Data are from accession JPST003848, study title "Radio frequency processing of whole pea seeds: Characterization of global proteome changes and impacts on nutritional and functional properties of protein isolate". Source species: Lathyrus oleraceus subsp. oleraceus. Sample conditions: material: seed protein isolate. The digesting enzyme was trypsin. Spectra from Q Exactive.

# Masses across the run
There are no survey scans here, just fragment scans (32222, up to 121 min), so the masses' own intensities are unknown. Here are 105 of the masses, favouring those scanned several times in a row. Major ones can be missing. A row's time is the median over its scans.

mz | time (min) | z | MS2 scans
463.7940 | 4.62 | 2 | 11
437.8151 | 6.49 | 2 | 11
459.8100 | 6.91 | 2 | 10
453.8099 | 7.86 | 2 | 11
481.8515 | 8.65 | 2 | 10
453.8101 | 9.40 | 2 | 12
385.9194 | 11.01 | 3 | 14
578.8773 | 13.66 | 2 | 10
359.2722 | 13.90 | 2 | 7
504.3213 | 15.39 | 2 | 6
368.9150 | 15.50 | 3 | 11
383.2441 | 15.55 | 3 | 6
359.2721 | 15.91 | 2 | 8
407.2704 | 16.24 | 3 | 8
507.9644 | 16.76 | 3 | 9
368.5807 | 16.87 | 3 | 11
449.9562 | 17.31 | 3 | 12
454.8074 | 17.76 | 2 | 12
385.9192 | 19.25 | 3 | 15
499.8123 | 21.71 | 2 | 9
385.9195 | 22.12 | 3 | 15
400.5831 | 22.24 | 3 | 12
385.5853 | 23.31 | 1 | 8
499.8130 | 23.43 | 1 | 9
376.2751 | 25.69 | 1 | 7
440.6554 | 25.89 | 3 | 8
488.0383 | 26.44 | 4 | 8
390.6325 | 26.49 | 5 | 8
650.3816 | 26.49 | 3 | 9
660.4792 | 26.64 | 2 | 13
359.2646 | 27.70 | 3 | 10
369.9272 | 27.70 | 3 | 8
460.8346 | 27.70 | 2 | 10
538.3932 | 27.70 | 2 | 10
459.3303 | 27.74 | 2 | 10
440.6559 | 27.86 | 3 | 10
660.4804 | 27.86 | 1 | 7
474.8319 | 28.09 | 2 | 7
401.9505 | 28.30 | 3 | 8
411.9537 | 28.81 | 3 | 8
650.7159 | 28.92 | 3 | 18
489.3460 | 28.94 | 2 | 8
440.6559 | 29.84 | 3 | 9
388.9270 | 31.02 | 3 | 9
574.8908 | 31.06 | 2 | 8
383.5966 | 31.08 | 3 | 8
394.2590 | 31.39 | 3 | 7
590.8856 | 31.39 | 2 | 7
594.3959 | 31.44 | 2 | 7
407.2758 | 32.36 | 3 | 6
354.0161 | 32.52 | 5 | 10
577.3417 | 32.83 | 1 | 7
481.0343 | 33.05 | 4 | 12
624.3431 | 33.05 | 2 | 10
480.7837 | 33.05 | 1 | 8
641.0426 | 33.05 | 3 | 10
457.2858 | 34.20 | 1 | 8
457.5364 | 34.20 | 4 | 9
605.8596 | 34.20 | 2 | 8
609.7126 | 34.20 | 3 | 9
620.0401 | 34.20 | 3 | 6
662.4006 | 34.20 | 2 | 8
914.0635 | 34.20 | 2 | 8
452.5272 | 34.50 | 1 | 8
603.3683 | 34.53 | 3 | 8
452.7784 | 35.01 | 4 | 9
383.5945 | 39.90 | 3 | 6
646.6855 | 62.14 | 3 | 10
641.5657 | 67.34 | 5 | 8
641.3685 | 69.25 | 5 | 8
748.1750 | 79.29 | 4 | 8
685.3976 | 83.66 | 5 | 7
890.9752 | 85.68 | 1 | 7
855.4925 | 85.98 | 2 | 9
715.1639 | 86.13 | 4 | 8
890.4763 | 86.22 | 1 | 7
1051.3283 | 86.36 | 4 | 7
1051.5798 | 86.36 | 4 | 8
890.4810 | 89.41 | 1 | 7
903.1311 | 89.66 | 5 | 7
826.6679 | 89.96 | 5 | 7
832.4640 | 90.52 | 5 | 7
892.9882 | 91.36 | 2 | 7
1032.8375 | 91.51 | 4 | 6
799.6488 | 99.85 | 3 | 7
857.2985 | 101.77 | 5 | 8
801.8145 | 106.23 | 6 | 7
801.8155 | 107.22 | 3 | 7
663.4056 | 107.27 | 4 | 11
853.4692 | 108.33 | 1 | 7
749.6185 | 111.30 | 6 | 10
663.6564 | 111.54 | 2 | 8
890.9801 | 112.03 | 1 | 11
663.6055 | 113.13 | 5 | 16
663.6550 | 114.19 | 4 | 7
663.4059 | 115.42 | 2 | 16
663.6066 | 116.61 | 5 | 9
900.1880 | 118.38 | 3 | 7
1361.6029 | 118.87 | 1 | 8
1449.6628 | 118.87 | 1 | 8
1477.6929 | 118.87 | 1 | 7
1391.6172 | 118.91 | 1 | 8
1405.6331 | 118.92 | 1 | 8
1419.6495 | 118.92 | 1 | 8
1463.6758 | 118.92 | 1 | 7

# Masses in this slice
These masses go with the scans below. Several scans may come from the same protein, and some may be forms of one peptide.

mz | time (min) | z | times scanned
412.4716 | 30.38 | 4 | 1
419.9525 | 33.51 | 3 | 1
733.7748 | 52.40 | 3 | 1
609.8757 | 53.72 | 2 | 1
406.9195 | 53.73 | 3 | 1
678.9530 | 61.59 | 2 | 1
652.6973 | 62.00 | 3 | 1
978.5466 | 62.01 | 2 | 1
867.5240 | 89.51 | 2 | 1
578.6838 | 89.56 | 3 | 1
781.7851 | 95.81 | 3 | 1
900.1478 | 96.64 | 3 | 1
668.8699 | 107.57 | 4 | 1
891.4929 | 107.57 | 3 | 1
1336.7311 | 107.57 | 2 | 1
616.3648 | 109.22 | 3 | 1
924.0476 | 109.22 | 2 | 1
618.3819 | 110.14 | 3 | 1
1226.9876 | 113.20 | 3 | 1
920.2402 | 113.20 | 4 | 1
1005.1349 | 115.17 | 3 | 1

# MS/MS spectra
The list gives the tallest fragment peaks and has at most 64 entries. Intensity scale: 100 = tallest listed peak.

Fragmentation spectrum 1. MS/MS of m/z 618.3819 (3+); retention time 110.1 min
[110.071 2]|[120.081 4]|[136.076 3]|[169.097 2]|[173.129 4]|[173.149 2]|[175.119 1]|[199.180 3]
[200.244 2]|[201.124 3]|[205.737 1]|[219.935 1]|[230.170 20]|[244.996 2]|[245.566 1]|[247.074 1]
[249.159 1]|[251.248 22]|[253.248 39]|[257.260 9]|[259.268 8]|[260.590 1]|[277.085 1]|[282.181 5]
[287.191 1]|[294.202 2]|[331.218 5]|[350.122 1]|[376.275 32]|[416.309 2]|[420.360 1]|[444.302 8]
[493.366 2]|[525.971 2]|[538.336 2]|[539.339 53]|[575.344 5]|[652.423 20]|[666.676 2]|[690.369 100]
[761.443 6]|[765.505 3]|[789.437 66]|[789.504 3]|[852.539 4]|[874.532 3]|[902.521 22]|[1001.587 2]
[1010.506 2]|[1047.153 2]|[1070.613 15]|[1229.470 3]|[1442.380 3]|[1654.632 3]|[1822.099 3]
Peaks accounted for:
136.076 Y immonium
173.129 internal SL-CO
201.124 internal SL
230.170 whole tag
247.074 internal MD
331.218 b1
376.275 y1
416.309 a2
444.302 b2
539.339 y2
575.344 b3
652.423 y3
690.369 b4
761.443 a5
765.505 y4
789.437 b5
852.539 y5
874.532 a6
902.521 b6
1001.587 b7
1070.613 b8-H2O
Top candidate: [+229.1629]-TLMDVLVSLIYK[+229.1629], confident

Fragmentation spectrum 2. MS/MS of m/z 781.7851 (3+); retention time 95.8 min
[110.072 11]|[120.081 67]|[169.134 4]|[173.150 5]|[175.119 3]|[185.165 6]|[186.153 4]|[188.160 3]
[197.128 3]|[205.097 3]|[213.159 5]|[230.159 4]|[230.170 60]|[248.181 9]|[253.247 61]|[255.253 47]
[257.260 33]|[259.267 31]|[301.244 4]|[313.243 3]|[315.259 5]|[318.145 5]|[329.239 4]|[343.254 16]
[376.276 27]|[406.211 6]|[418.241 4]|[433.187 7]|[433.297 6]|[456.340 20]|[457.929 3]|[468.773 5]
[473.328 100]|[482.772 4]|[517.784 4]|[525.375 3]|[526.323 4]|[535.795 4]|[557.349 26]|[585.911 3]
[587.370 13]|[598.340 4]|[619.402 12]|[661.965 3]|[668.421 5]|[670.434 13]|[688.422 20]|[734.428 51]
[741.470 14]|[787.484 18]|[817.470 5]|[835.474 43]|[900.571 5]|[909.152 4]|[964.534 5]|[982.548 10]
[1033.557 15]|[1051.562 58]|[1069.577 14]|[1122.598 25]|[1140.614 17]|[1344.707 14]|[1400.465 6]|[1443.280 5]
Peaks accounted for:
120.081 F immonium
185.165 internal VI-CO
205.097 internal FG
213.159 internal VI
230.170 whole tag
315.259 a1
343.254 b1
376.276 y1
456.340 b2
473.328 y2
587.370 y3
619.402 b3
688.422 y4
734.428 b4
787.484 y5
817.470 b5-H2O
835.474 b5
900.571 y6
964.534 b6-H2O
982.548 b6
1051.562 b7-H2O
1069.577 b7
1122.598 b8-H2O
1140.614 b8
1344.707 b10
Top candidate: [+229.1629]-LLYDTFSAFGVIVTNPK[+229.1629], confident

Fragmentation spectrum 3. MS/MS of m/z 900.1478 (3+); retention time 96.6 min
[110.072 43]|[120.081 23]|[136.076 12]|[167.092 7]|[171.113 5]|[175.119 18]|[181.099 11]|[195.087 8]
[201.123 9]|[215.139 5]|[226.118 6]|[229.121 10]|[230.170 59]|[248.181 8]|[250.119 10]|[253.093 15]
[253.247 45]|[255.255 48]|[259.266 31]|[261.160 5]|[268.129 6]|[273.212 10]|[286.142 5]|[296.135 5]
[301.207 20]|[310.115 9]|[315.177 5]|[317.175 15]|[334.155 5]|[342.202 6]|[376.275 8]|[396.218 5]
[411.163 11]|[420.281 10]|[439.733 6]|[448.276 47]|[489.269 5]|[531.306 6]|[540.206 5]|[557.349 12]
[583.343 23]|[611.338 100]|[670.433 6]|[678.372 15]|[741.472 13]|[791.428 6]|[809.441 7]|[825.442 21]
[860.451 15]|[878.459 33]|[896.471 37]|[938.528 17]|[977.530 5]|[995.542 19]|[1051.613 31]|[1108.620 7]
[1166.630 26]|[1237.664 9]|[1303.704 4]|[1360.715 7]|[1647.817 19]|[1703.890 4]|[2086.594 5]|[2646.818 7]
Peaks accounted for:
110.072 H immonium
120.081 F immonium
136.076 Y immonium
167.092 internal GH-CO
171.113 internal VA
175.119 y1
195.087 internal GH
230.170 whole tag
253.093 internal HD
261.160 internal LF
268.129 internal PTS-H2O
273.212 a1
286.142 internal PTS
296.135 internal TGH
301.207 b1
310.115 internal GHD
334.155 internal FW
342.202 internal VLE
411.163 internal TGHD
420.281 a2
448.276 b2
489.269 internal DILF
531.306 y4
583.343 a3
611.338 b3
678.372 y5
791.428 b5-H2O
809.441 b5
825.442 y6
878.459 b6-H2O
896.471 b6
938.528 y7
977.530 b7-H2O
995.542 b7
1051.613 y8
1108.620 b8
1166.630 y9
1237.664 b9
1303.704 y10
1360.715 y11
1647.817 b13
1703.890 y14
Top candidate: [+229.1629]-AFYPTSVLETGHDILFFWVAR, confident

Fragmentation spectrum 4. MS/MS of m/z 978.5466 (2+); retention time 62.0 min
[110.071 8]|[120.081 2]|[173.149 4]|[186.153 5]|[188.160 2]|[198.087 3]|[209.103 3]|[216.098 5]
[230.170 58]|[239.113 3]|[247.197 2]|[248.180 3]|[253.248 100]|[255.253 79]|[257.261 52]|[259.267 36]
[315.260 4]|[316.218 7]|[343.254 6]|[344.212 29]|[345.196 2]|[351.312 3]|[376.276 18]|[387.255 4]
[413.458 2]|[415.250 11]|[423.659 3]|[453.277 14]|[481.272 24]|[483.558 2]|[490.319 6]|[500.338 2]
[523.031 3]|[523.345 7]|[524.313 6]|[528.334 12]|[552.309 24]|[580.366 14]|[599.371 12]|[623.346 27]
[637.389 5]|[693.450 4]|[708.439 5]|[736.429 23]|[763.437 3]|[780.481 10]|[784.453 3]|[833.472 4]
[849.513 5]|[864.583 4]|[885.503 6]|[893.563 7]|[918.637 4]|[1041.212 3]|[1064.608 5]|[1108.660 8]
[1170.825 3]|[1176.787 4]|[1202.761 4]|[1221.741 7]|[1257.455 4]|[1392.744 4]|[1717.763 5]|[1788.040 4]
Peaks accounted for:
110.071 H immonium
120.081 F immonium
230.170 whole tag
316.218 a1
344.212 b1
376.276 y1
387.255 a2
415.250 b2
490.319 y2
500.338 a3
528.334 b3
599.371 b4
637.389 y3
784.453 y4
833.472 b6
885.503 y5
Top candidate: [+229.1629]-NALAYATHTFFNK[+229.1629], confident
Further peaks fit a co-eluting peptide: [+229.1629]-NHAALISQLSLGFK[+229.1629]/2 at m/z 979.09, with b2 481.272, y2 523.345, b3 552.309, y3 580.366, b4 623.346, y4 693.450, b5 736.429, y5 780.481, b6 849.513, y6 893.563, b8 1064.608, y8 1108.660, y9 1221.741

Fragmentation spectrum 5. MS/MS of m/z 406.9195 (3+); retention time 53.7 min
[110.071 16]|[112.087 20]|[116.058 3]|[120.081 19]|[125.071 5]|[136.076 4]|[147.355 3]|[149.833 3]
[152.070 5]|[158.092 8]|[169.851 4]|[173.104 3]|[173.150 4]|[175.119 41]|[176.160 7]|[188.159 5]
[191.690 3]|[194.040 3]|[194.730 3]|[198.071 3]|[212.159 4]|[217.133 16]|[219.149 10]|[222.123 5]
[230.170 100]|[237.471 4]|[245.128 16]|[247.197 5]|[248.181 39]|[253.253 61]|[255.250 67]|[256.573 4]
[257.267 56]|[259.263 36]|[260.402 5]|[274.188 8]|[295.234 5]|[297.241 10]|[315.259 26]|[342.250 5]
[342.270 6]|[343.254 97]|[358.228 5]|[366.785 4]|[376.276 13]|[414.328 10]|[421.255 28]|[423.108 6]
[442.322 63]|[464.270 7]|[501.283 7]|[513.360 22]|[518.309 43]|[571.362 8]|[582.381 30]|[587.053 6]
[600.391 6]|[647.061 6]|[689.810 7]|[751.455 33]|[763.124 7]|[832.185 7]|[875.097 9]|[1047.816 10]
Peaks accounted for:
112.087 R-NH3 immonium
120.081 F immonium
158.092 y1-NH3
175.119 y1
230.170 whole tag
274.188 y2
315.259 a1
343.254 b1
414.328 a2
421.255 y3
442.322 b2
501.283 y4-NH3
513.360 b3
518.309 y4
582.381 b4-H2O
600.391 b4
Top candidate: [+229.1629]-LVASTPFVR, confident

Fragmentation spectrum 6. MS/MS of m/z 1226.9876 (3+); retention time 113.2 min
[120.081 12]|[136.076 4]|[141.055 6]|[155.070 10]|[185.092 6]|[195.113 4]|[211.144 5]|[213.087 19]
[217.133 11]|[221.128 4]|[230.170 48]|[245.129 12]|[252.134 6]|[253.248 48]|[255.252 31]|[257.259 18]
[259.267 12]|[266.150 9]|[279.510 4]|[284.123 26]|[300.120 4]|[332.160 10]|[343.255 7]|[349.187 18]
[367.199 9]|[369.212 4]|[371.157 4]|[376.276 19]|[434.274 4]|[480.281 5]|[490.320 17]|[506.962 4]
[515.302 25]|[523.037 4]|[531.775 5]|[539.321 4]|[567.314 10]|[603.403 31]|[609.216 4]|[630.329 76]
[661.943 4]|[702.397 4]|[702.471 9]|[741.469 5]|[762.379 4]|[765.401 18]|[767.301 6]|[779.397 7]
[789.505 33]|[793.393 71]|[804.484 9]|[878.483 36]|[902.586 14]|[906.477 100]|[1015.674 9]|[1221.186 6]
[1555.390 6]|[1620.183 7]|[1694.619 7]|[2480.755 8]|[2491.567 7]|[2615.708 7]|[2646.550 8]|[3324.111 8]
Peaks accounted for:
120.081 F immonium
136.076 Y immonium
185.092 internal SP
195.113 internal PP
211.144 internal IP
213.087 internal PD
217.133 internal PF-CO
230.170 whole tag
245.129 internal PF
266.150 internal PPA
284.123 internal PDA
300.120 internal SPD
332.160 internal PFS
343.255 b1
367.199 internal PPAT
371.157 internal SPDA
376.276 y1
480.281 internal PPATL
490.320 y2
515.302 b3
567.314 internal PPATLS
603.403 y3
609.216 internal PFSC[+45.9877]Q
630.329 b4
702.471 y4
765.401 a5
789.505 y5
793.393 b5
878.483 a6
902.586 y6
906.477 b6
1015.674 y7
Top candidate: [+229.1629]-LGDDYIPPATLSPDALPFSC[+45.9877]QWILSVLNK[+229.1629] at M+1, probable

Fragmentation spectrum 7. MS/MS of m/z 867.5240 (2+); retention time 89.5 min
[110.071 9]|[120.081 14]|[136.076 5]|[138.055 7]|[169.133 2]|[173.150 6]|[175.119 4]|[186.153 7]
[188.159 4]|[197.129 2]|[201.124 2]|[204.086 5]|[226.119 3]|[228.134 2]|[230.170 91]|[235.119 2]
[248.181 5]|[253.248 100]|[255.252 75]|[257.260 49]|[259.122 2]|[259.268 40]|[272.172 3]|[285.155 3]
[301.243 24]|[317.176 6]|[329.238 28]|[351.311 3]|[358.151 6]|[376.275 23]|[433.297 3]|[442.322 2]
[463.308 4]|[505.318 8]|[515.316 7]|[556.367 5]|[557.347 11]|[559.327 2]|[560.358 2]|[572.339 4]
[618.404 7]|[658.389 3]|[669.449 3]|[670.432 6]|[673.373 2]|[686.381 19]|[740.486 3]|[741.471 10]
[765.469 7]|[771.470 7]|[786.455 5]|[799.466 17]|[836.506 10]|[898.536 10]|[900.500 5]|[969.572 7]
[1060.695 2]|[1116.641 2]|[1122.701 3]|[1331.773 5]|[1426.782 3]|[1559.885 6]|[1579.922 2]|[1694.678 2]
Peaks accounted for:
120.081 F immonium
230.170 whole tag
285.155 internal GNL
301.243 a1
329.238 b1
358.151 internal WGN
376.275 y1
505.318 y2
515.316 b2
572.339 b3
618.404 y3
658.389 a4
686.381 b4
765.469 y4
771.470 a5
799.466 b5
836.506 y5
898.536 b6
969.572 b7
1116.641 b8
Top candidate: [+229.1629]-VWGNLVAFLEK[+229.1629], confident

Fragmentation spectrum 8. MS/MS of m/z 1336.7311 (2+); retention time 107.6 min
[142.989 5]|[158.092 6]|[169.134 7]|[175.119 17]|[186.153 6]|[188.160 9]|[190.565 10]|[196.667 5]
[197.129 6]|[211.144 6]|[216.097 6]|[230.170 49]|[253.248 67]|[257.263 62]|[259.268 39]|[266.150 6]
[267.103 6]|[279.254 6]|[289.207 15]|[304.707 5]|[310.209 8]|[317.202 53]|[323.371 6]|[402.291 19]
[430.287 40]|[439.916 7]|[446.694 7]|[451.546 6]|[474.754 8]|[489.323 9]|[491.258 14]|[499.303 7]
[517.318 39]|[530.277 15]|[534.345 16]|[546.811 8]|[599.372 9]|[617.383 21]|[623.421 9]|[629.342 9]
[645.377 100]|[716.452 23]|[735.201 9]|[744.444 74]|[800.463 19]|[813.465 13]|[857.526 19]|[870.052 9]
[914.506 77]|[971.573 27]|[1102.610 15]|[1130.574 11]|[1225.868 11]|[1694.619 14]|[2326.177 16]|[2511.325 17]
Peaks accounted for:
158.092 y1-NH3
169.134 internal PV-CO
175.119 y1
197.129 internal PV
216.097 internal SQ
230.170 whole tag
289.207 a1
317.202 b1
402.291 a2
430.287 b2
489.323 a3
491.258 y5
499.303 b3-H2O
517.318 b3
617.383 a4
645.377 b4
716.452 a5
744.444 b5
800.463 y8
857.526 b6
914.506 y9
971.573 b7
1102.610 b8
1130.574 y11
Top candidate: [+229.1629]-SLSQVLNMVDLLTDNPVLSAASR, confident

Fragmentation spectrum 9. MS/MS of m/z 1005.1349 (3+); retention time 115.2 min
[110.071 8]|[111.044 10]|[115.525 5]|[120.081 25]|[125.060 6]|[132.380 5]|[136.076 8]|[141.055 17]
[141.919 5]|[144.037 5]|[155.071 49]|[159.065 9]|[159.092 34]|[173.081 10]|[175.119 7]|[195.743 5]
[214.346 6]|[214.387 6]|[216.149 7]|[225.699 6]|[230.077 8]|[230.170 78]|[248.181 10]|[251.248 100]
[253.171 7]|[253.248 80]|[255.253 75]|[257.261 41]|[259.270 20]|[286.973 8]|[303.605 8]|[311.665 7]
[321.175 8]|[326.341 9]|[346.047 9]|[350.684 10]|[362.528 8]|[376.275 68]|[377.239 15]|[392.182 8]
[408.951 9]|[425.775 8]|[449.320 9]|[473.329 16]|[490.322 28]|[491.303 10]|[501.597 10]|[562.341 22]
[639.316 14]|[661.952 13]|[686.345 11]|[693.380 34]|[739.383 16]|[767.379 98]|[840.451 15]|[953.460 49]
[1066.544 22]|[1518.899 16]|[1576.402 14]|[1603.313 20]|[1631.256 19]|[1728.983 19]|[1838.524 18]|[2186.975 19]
Peaks accounted for:
120.081 F immonium
159.092 W immonium
230.170 whole tag
376.275 y1
377.239 b1
490.322 b2
491.303 y2
562.341 y3
639.316 b3
693.380 y4
739.383 a4
767.379 b4
840.451 y5
953.460 b5
1066.544 b6
Top candidate: [+229.1629]-FLC[+45.9877]QWLLDNC[+45.9877]LEDMQFMADK[+229.1629], probable

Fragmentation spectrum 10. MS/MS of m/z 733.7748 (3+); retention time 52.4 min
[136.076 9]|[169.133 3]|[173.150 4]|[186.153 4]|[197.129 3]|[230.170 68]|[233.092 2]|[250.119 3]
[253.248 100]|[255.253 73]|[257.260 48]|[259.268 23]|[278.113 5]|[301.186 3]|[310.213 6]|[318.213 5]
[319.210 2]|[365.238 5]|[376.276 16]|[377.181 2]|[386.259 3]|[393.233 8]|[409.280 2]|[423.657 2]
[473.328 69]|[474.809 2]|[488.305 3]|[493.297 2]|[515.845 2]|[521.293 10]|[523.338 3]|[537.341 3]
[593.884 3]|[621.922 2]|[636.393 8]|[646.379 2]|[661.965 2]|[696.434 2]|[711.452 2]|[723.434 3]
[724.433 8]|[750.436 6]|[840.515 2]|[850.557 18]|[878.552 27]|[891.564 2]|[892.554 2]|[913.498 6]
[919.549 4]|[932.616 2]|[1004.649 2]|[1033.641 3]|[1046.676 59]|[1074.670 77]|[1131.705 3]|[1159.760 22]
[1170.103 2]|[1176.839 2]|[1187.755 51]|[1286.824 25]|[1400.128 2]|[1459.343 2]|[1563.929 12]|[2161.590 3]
Peaks accounted for:
136.076 Y immonium
169.133 internal PV-CO
197.129 internal PV
230.170 whole tag
250.119 internal YN-CO
278.113 internal YN
310.213 internal PVI
365.238 a1
376.276 y1
377.181 internal VYN
393.233 b1
409.280 internal PVIV
473.328 y2
488.305 b4++
493.297 a2
521.293 b2
636.393 y3
750.436 y4
850.557 a3
878.552 b3
913.498 y5
1046.676 a5
1074.670 b5
1159.760 a6
1187.755 b6
1286.824 b7
1563.929 b9
Top candidate: [+229.1629]-YQK[+229.1629]PVIVYNYPK[+229.1629], confident

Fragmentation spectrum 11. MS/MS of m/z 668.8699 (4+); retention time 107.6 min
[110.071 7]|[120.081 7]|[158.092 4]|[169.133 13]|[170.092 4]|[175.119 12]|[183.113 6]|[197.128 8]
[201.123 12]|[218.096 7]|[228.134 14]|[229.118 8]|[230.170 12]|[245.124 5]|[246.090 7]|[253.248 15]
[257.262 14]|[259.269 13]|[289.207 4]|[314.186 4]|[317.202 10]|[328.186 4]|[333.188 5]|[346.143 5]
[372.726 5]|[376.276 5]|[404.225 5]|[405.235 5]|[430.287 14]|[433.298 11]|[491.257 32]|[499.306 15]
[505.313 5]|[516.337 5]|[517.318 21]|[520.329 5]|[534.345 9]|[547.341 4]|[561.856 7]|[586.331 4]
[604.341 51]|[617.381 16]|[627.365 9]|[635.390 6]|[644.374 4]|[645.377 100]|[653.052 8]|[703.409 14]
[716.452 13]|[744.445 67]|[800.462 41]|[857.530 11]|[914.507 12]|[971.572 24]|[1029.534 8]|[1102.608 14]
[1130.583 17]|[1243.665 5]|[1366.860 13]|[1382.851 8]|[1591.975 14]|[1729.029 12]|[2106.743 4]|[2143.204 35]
Same neutral mass as scan 8, at another charge and at about the same time. Shared peaks include scan 8's b6, b7, b8, y1, y5, y8, y9 and y11.
Peaks accounted for:
158.092 y1-NH3
169.133 internal PV-CO
175.119 y1
183.113 internal LS-H2O
197.128 internal PV
201.123 internal LS
218.096 internal NM-CO
228.134 internal QV
229.118 internal DL
230.170 whole tag
245.124 y2-NH3
246.090 internal NM
289.207 a1
317.202 b1
328.186 internal VDL
333.188 y3
346.143 internal MVD
404.225 y4
430.287 b2
491.257 y5
499.306 b3-H2O
517.318 b3
586.331 y6-H2O
604.341 y6
617.381 a4
627.365 b4-H2O
645.377 b4
703.409 y7
716.452 a5
744.445 b5
800.462 y8
857.530 b6
914.507 y9
971.572 b7
1029.534 y10
1102.608 b8
1130.583 y11
1243.665 y12
Top candidate: [+229.1629]-SLSQVLNMVDLLTDNPVLSAASR, confident

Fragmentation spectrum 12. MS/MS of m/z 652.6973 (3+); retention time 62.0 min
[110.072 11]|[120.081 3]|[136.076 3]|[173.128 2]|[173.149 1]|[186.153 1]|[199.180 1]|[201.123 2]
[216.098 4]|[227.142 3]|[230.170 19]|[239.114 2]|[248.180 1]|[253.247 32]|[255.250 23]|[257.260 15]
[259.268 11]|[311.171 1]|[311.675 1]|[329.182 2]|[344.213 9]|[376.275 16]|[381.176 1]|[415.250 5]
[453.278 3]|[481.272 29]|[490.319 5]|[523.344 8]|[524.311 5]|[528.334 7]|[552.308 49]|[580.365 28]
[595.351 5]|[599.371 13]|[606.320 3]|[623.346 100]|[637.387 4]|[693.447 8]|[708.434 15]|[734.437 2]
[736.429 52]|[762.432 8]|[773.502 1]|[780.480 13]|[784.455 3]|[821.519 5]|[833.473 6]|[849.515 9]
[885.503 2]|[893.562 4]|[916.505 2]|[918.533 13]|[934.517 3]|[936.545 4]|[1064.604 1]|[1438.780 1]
Same neutral mass as scan 4, in a different charge state and at about the same time. Shared peaks include that scan's b3, b4, b6, y1, y2, y3, y4 and y5.
Peaks accounted for:
110.072 H immonium
120.081 F immonium
136.076 Y immonium
230.170 whole tag
344.213 b1
376.275 y1
415.250 b2
490.319 y2
528.334 b3
599.371 b4
637.387 y3
734.437 a5
762.432 b5
784.455 y4
833.473 b6
885.503 y5
916.505 b7-H2O
934.517 b7
Top candidate: [+229.1629]-NALAYATHTFFNK[+229.1629], confident
Further peaks fit a co-eluting peptide: [+229.1629]-NHAALISQLSLGFK[+229.1629]/3 at m/z 653.06, with b2 481.272, y2 523.344, b3 552.308, y3 580.365, b4 623.346, y4 693.447, b5 736.429, y5 780.480, b6 849.515, y6 893.562, b7 936.545, b8 1064.604

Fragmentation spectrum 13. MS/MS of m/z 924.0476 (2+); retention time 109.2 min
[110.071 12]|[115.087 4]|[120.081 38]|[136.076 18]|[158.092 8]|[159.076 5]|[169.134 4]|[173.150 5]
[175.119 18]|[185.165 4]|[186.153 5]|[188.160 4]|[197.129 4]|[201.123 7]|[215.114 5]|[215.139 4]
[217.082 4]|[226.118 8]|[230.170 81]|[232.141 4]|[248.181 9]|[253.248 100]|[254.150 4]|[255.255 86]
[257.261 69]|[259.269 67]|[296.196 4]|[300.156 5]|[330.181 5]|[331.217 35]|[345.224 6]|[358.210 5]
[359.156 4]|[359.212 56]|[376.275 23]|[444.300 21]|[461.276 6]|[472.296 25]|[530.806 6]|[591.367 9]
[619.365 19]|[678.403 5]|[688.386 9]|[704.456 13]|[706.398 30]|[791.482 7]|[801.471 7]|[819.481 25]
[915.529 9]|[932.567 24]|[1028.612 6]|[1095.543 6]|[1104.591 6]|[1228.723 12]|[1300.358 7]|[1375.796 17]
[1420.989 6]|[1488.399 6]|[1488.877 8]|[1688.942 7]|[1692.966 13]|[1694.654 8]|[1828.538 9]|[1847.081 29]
Peaks accounted for:
120.081 F immonium
158.092 y1-NH3
175.119 y1
215.114 y2-NH3
230.170 whole tag
232.141 y2
300.156 internal AEV
331.217 a1
345.224 y3
358.210 y7++
359.156 internal SAAE
359.212 b1
461.276 internal IFSI
472.296 b2
591.367 a3
619.365 b3
678.403 a4
688.386 b4-H2O
706.398 b4
791.482 a5
801.471 b5-H2O
819.481 b5
915.529 y9
932.567 b6
1028.612 y10
1228.723 y12
1375.796 y13
1488.877 y14
1847.081 p
Top candidate: [+229.1629]-EIFSIIISAAEVLGR, confident

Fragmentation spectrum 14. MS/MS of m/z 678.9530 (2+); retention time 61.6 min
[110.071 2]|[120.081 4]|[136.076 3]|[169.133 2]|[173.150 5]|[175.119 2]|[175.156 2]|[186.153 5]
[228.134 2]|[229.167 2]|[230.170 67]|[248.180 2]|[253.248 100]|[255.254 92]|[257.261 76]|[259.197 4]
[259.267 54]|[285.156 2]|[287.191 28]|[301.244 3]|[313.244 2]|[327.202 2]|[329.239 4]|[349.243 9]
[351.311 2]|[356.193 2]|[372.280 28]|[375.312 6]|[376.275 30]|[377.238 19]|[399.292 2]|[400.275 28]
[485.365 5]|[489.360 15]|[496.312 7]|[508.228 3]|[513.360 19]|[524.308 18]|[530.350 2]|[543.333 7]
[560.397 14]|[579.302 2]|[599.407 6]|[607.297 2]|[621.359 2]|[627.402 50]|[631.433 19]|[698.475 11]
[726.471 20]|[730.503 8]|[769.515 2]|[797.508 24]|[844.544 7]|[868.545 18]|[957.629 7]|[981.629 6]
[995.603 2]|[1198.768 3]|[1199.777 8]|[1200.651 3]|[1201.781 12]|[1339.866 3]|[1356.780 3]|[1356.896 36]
Peaks accounted for:
230.170 whole tag
259.197 a1
285.156 internal NVA
287.191 b1
327.202 internal LNV
356.193 internal NVAA
372.280 a2
376.275 y1
400.275 b2
485.365 a3
489.360 y2
513.360 b3
560.397 y3
599.407 a4
627.402 b4
631.433 y4
698.475 a5
726.471 b5
730.503 y5
769.515 a6
797.508 b6
844.544 y6
868.545 b7
957.629 y7
981.629 b8
1356.896 p
Top candidate: [+229.1629]-GILNVAAIK[+229.1629], confident

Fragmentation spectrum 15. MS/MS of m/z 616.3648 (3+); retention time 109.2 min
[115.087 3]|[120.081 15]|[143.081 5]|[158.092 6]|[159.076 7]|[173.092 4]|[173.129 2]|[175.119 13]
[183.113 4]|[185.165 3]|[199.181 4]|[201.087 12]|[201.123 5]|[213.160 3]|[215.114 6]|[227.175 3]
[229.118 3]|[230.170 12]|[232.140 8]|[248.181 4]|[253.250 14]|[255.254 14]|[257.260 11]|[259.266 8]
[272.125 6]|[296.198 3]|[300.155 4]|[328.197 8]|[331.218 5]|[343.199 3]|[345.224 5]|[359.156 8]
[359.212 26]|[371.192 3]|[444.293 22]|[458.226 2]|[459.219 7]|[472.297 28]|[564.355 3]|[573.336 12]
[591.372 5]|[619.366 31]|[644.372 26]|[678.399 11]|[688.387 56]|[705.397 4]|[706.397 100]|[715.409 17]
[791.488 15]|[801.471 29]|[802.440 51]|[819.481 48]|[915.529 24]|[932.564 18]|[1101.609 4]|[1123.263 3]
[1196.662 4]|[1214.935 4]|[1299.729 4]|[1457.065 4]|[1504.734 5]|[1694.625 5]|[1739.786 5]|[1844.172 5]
Same neutral mass as scan 13, in a different charge state and at about the same time. Recurring here: scan 13's b3, b4, b5, b6, y1, y2, y3 and y9.
Peaks accounted for:
115.087 internal AA-CO
120.081 F immonium
143.081 internal AA
158.092 y1-NH3
159.076 internal SA
173.092 internal AE-CO
173.129 internal SI-CO
175.119 y1
183.113 internal SI-H2O
185.165 internal VL-CO
199.181 internal II-CO
201.087 internal AE
201.123 internal SI
213.160 internal VL
215.114 y2-NH3
227.175 internal II
229.118 internal EV
230.170 whole tag
232.140 y2
272.125 internal AAE
300.155 internal AEV
328.197 y3-NH3
331.218 a1
343.199 internal ISAA
345.224 y3
359.156 internal SAAE
359.212 b1
371.192 internal AAEV
444.293 y4
472.297 b2
573.336 y5
591.372 a3
619.366 b3
644.372 y6
678.399 a4
688.387 b4-H2O
706.397 b4
715.409 y7
791.488 a5
801.471 b5-H2O
802.440 y8
819.481 b5
915.529 y9
932.564 b6
Top candidate: [+229.1629]-EIFSIIISAAEVLGR, confident

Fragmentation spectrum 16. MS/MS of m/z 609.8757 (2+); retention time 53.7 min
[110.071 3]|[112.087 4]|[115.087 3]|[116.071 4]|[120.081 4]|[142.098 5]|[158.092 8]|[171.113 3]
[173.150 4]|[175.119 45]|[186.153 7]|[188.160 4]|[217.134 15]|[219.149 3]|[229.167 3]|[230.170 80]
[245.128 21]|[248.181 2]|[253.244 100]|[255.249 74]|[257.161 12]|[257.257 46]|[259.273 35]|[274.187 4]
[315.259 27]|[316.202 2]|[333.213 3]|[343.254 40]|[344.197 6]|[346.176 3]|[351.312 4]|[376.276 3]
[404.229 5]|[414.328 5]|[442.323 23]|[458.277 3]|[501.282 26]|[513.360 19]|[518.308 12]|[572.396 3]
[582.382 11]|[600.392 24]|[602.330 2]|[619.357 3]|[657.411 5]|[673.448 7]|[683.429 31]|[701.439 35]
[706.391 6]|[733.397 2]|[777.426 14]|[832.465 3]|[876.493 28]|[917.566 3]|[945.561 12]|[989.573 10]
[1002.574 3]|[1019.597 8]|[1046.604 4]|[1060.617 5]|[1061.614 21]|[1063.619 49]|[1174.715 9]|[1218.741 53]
Same neutral mass as scan 5, in a different charge state and at about the same time. Recurring here: that scan's b1, b2, b3, b4, y1, y2 and y4.
Peaks accounted for:
112.087 R-NH3 immonium
120.081 F immonium
158.092 y1-NH3
175.119 y1
230.170 whole tag
257.161 y2-NH3
274.187 y2
315.259 a1
343.254 b1
344.197 internal PFV
346.176 internal TPF
404.229 y3-NH3
414.328 a2
442.323 b2
501.282 y4-NH3
513.360 b3
518.308 y4
572.396 a4
582.382 b4-H2O
600.392 b4
602.330 y5-NH3
619.357 y5
673.448 a5
683.429 b5-H2O
701.439 b5
706.391 y6
777.426 y7
876.493 y8
917.566 a7
945.561 b7
1218.741 p
Top candidate: [+229.1629]-LVASTPFVR, confident

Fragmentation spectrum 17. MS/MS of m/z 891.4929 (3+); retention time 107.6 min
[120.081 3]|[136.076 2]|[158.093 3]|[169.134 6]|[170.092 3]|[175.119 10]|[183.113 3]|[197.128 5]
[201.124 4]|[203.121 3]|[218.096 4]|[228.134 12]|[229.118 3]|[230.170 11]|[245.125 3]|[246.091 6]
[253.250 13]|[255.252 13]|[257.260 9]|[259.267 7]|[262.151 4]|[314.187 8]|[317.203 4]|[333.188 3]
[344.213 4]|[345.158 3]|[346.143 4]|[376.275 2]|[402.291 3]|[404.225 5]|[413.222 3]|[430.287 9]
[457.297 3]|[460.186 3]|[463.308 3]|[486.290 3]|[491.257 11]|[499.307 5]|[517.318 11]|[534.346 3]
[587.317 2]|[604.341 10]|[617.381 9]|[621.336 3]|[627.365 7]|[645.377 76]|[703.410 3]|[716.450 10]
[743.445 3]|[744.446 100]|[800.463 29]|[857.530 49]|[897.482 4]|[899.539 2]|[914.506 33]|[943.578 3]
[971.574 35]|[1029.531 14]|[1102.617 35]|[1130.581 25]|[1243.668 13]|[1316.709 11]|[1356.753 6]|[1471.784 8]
Same neutral mass as scan 11, at another charge and at about the same time. The peaks in common include that scan's y5, y6, y7, y8, y9, y10, y11 and y12.
Peaks accounted for:
158.093 y1-NH3
169.134 internal PV-CO
175.119 y1
183.113 internal LS-H2O
197.128 internal PV
201.124 internal LS
218.096 internal NM-CO
228.134 internal QV
229.118 internal DL
230.170 whole tag
245.125 y2-NH3
246.091 internal NM
262.151 y2
317.203 b1
333.188 y3
345.158 internal NMV
346.143 internal MVD
402.291 a2
404.225 y4
430.287 b2
460.186 internal NMVD
491.257 y5
499.307 b3-H2O
517.318 b3
587.317 y6-NH3
604.341 y6
617.381 a4
627.365 b4-H2O
645.377 b4
703.410 y7
716.450 a5
744.446 b5
800.463 y8
857.530 b6
897.482 y9-NH3
914.506 y9
943.578 a7
971.574 b7
1029.531 y10
1102.617 b8
1130.581 y11
1243.668 y12
1316.709 b10
1356.753 y13
1471.784 y14
Top candidate: [+229.1629]-SLSQVLNMVDLLTDNPVLSAASR, confident

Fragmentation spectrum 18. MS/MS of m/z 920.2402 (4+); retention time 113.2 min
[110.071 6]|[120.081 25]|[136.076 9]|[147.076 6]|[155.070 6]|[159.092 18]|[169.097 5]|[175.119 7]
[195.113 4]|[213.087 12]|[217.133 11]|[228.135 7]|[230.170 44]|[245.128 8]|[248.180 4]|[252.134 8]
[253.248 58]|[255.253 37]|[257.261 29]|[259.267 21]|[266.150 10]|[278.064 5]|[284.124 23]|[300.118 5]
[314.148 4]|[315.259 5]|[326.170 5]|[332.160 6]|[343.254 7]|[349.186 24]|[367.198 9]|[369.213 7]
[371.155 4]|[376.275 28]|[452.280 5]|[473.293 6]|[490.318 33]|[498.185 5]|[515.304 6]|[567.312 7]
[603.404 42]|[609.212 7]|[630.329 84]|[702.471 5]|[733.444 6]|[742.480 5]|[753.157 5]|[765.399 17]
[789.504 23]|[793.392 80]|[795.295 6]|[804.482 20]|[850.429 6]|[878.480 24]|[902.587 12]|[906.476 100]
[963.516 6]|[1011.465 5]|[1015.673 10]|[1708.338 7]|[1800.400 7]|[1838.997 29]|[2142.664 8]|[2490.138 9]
Peaks accounted for:
120.081 F immonium
136.076 Y immonium
159.092 W immonium
169.097 internal PA
195.113 internal PP
213.087 internal PD
217.133 internal PF-CO
228.135 internal LN
230.170 whole tag
245.128 internal PF
266.150 internal PPA
278.064 internal C[+45.9877]Q
284.124 internal PDA
300.118 internal SPD
314.148 internal PFS-H2O
315.259 a1
332.160 internal PFS
343.254 b1
367.198 internal PPAT
371.155 internal SPDA
376.275 y1
473.293 y2-NH3
490.318 y2
515.304 b3
567.312 internal PPATLS
603.404 y3
609.212 internal PFSC[+45.9877]Q
630.329 b4
702.471 y4
765.399 a5
789.504 y5
793.392 b5
795.295 internal PFSC[+45.9877]QW
878.480 a6
902.587 y6
906.476 b6
1015.673 y7
Top candidate: [+229.1629]-LGDDYIPPATLSPDALPFSC[+45.9877]QWILSVLNK[+229.1629], probable

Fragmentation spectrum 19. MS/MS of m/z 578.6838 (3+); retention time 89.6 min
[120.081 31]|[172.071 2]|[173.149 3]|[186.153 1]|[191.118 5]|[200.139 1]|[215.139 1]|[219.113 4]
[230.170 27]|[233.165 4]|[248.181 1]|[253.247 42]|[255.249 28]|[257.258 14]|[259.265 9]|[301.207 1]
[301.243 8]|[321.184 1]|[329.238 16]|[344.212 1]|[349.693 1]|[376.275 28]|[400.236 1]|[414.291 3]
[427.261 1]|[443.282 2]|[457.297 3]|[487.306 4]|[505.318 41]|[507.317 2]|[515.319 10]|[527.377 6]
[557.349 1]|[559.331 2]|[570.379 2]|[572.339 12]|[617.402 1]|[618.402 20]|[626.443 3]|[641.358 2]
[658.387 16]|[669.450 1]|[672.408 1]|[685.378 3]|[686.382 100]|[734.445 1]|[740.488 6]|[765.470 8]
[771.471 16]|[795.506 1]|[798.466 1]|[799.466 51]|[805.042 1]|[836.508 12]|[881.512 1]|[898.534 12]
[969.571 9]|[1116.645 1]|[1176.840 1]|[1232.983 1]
The same neutral mass as scan 7, in a different charge state and at about the same time. The peaks in common include that scan's b6, b7, b8, y1, y2, y3, y4 and y5.
Peaks accounted for:
120.081 F immonium
172.071 internal GN
191.118 internal AF-CO
219.113 internal AF
230.170 whole tag
301.243 a1
329.238 b1
376.275 y1
487.306 y2-H2O
505.318 y2
515.319 b2
572.339 b3
618.402 y3
658.387 a4
686.382 b4
765.470 y4
771.471 a5
799.466 b5
836.508 y5
881.512 b6-NH3
898.534 b6
969.571 b7
1116.645 b8
Top candidate: [+229.1629]-VWGNLVAFLEK[+229.1629], confident

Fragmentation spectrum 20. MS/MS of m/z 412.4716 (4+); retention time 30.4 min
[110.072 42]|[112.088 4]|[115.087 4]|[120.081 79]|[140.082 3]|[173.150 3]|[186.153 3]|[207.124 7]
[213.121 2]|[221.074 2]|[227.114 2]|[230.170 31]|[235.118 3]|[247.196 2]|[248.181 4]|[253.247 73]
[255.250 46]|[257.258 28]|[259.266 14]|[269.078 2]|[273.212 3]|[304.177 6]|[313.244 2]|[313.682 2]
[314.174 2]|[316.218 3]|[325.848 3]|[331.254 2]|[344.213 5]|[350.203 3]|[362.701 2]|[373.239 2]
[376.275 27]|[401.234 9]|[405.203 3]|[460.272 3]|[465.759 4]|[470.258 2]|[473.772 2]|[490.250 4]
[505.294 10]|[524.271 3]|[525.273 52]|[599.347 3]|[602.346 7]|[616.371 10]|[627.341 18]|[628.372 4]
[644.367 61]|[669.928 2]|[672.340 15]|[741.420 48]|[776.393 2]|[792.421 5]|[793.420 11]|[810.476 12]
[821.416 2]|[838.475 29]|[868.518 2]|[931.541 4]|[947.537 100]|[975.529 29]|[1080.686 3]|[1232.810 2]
Peaks accounted for:
110.072 H immonium
112.088 R-NH3 immonium
120.081 F immonium
207.124 internal PH-CO
230.170 whole tag
235.118 internal PH
313.682 b4-H2O++
314.174 b4-NH3++
316.218 a1
325.848 b7+++
344.213 b1
362.701 b5-NH3++
373.239 a2
376.275 y1
401.234 b2
405.203 y4++
460.272 a3
470.258 b3-H2O
525.273 y2
616.371 a4
627.341 b4-NH3
644.367 b4
672.340 y3
741.420 b5
810.476 a6
838.475 b6
947.537 a7
975.529 b7
Top candidate: [+229.1629]-NGSRPPHFC[+45.9877]K[+229.1629], probable

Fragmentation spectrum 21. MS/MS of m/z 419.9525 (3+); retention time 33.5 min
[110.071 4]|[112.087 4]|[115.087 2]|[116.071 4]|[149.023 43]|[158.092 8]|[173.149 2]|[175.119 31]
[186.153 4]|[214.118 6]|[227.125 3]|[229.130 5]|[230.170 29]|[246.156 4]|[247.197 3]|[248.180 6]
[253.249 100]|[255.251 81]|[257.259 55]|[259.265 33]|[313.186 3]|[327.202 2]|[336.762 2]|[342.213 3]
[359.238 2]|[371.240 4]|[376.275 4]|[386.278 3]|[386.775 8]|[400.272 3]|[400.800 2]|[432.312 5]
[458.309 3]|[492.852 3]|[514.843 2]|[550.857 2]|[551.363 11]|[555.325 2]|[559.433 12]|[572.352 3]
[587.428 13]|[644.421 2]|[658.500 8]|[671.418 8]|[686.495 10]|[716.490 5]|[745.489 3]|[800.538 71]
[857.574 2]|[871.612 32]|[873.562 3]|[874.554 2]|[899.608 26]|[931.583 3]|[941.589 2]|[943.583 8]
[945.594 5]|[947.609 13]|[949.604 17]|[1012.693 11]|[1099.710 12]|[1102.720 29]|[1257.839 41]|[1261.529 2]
Peaks accounted for:
112.087 R-NH3 immonium
158.092 y1-NH3
175.119 y1
229.130 y2-NH3
230.170 whole tag
246.156 y2
313.186 internal VNV
327.202 internal NVL
342.213 y3-NH3
359.238 y3
458.309 y4
555.325 y5-NH3
559.433 a1
572.352 y5
587.428 b1
658.500 a2
671.418 y6
686.495 b2
800.538 b3
871.612 a4
899.608 b4
1012.693 b5
1257.839 p
Top candidate: [+229.1629]-K[+229.1629]VNVLAR, confident

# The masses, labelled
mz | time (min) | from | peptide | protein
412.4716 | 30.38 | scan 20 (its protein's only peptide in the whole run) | [+229.1629]-NGSRPPHFC[+45.9877]K[+229.1629] | Protein component of the small (40S) ribosomal subunit (A0A9D5ATF0) (rests on one peptide)
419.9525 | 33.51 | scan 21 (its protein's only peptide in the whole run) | [+229.1629]-K[+229.1629]VNVLAR | tyrosine--tRNA ligase (A0A9D4W5Z1) (rests on one peptide)
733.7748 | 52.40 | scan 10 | [+229.1629]-YQK[+229.1629]PVIVYNYPK[+229.1629] | asparagine--tRNA ligase (A0A9D4VGH7)
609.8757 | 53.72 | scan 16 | [+229.1629]-LVASTPFVR | asparagine--tRNA ligase (A0A9D4VGH7)
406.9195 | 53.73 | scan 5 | [+229.1629]-LVASTPFVR | asparagine--tRNA ligase (A0A9D4VGH7)
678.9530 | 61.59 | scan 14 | [+229.1629]-GILNVAAIK[+229.1629] | RuBisCO large subunit-binding protein subunit alpha, chloroplastic (P08926)
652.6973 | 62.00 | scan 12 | [+229.1629]-NALAYATHTFFNK[+229.1629] | asparagine--tRNA ligase (A0A9D4VGH7)
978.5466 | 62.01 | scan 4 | [+229.1629]-NALAYATHTFFNK[+229.1629] | asparagine--tRNA ligase (A0A9D4VGH7)
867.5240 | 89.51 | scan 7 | [+229.1629]-VWGNLVAFLEK[+229.1629] | Eukaryotic translation initiation factor 3 subunit C (A0A9D5BS69)
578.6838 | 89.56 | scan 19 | [+229.1629]-VWGNLVAFLEK[+229.1629] | Eukaryotic translation initiation factor 3 subunit C (A0A9D5BS69)
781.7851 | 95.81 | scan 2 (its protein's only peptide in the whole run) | [+229.1629]-LLYDTFSAFGVIVTNPK[+229.1629] | Splicing factor 3B subunit 4 (A0A9D4WQP2) (rests on one peptide)
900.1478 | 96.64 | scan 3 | [+229.1629]-AFYPTSVLETGHDILFFWVAR | Valine--tRNA ligase, mitochondrial (A0A9D4WEE0)
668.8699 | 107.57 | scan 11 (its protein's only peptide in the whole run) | [+229.1629]-SLSQVLNMVDLLTDNPVLSAASR | HSP22 (rests on one peptide)
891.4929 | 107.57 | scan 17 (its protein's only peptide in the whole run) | [+229.1629]-SLSQVLNMVDLLTDNPVLSAASR | HSP22 (rests on one peptide)
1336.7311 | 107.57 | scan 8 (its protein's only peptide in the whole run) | [+229.1629]-SLSQVLNMVDLLTDNPVLSAASR | HSP22 (rests on one peptide)
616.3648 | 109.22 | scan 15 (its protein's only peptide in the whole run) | [+229.1629]-EIFSIIISAAEVLGR | Alpha-L-fucosidase 2 (A0A9D4WHX2) (rests on one peptide)
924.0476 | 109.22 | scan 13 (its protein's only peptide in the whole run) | [+229.1629]-EIFSIIISAAEVLGR | Alpha-L-fucosidase 2 (A0A9D4WHX2) (rests on one peptide)
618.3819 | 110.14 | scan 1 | [+229.1629]-TLMDVLVSLIYK[+229.1629] | Eukaryotic translation initiation factor 3 subunit C (A0A9D5BS69)
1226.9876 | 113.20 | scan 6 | [+229.1629]-LGDDYIPPATLSPDALPFSC[+45.9877]QWILSVLNK[+229.1629] at M+1 | Valine--tRNA ligase, mitochondrial (A0A9D4WEE0)
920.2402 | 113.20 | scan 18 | [+229.1629]-LGDDYIPPATLSPDALPFSC[+45.9877]QWILSVLNK[+229.1629] | Valine--tRNA ligase, mitochondrial (A0A9D4WEE0)
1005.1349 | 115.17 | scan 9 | [+229.1629]-FLC[+45.9877]QWLLDNC[+45.9877]LEDMQFMADK[+229.1629] | asparagine--tRNA ligase (A0A9D4VGH7)

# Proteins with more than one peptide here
- Scans 1, 7 and 19: 2 peptides of Eukaryotic translation initiation factor 3 subunit C (KIW84_015904, A0A9D5BS69). These scans cover residues 366-376 and 495-506 of its 929 residues.
- Scans 3, 6 and 18: 2 peptides of Valine--tRNA ligase, mitochondrial (KIW84_065453, A0A9D4WEE0). These scans cover residues 601-621 and 753-781 of its 1047 residues.
- Scans 4, 5, 9, 10, 12 and 16: 4 peptides of asparagine--tRNA ligase (KIW84_070547, A0A9D4VGH7). These scans cover residues 172-184, 372-391, 402-410 and 453-464 of its 569 residues.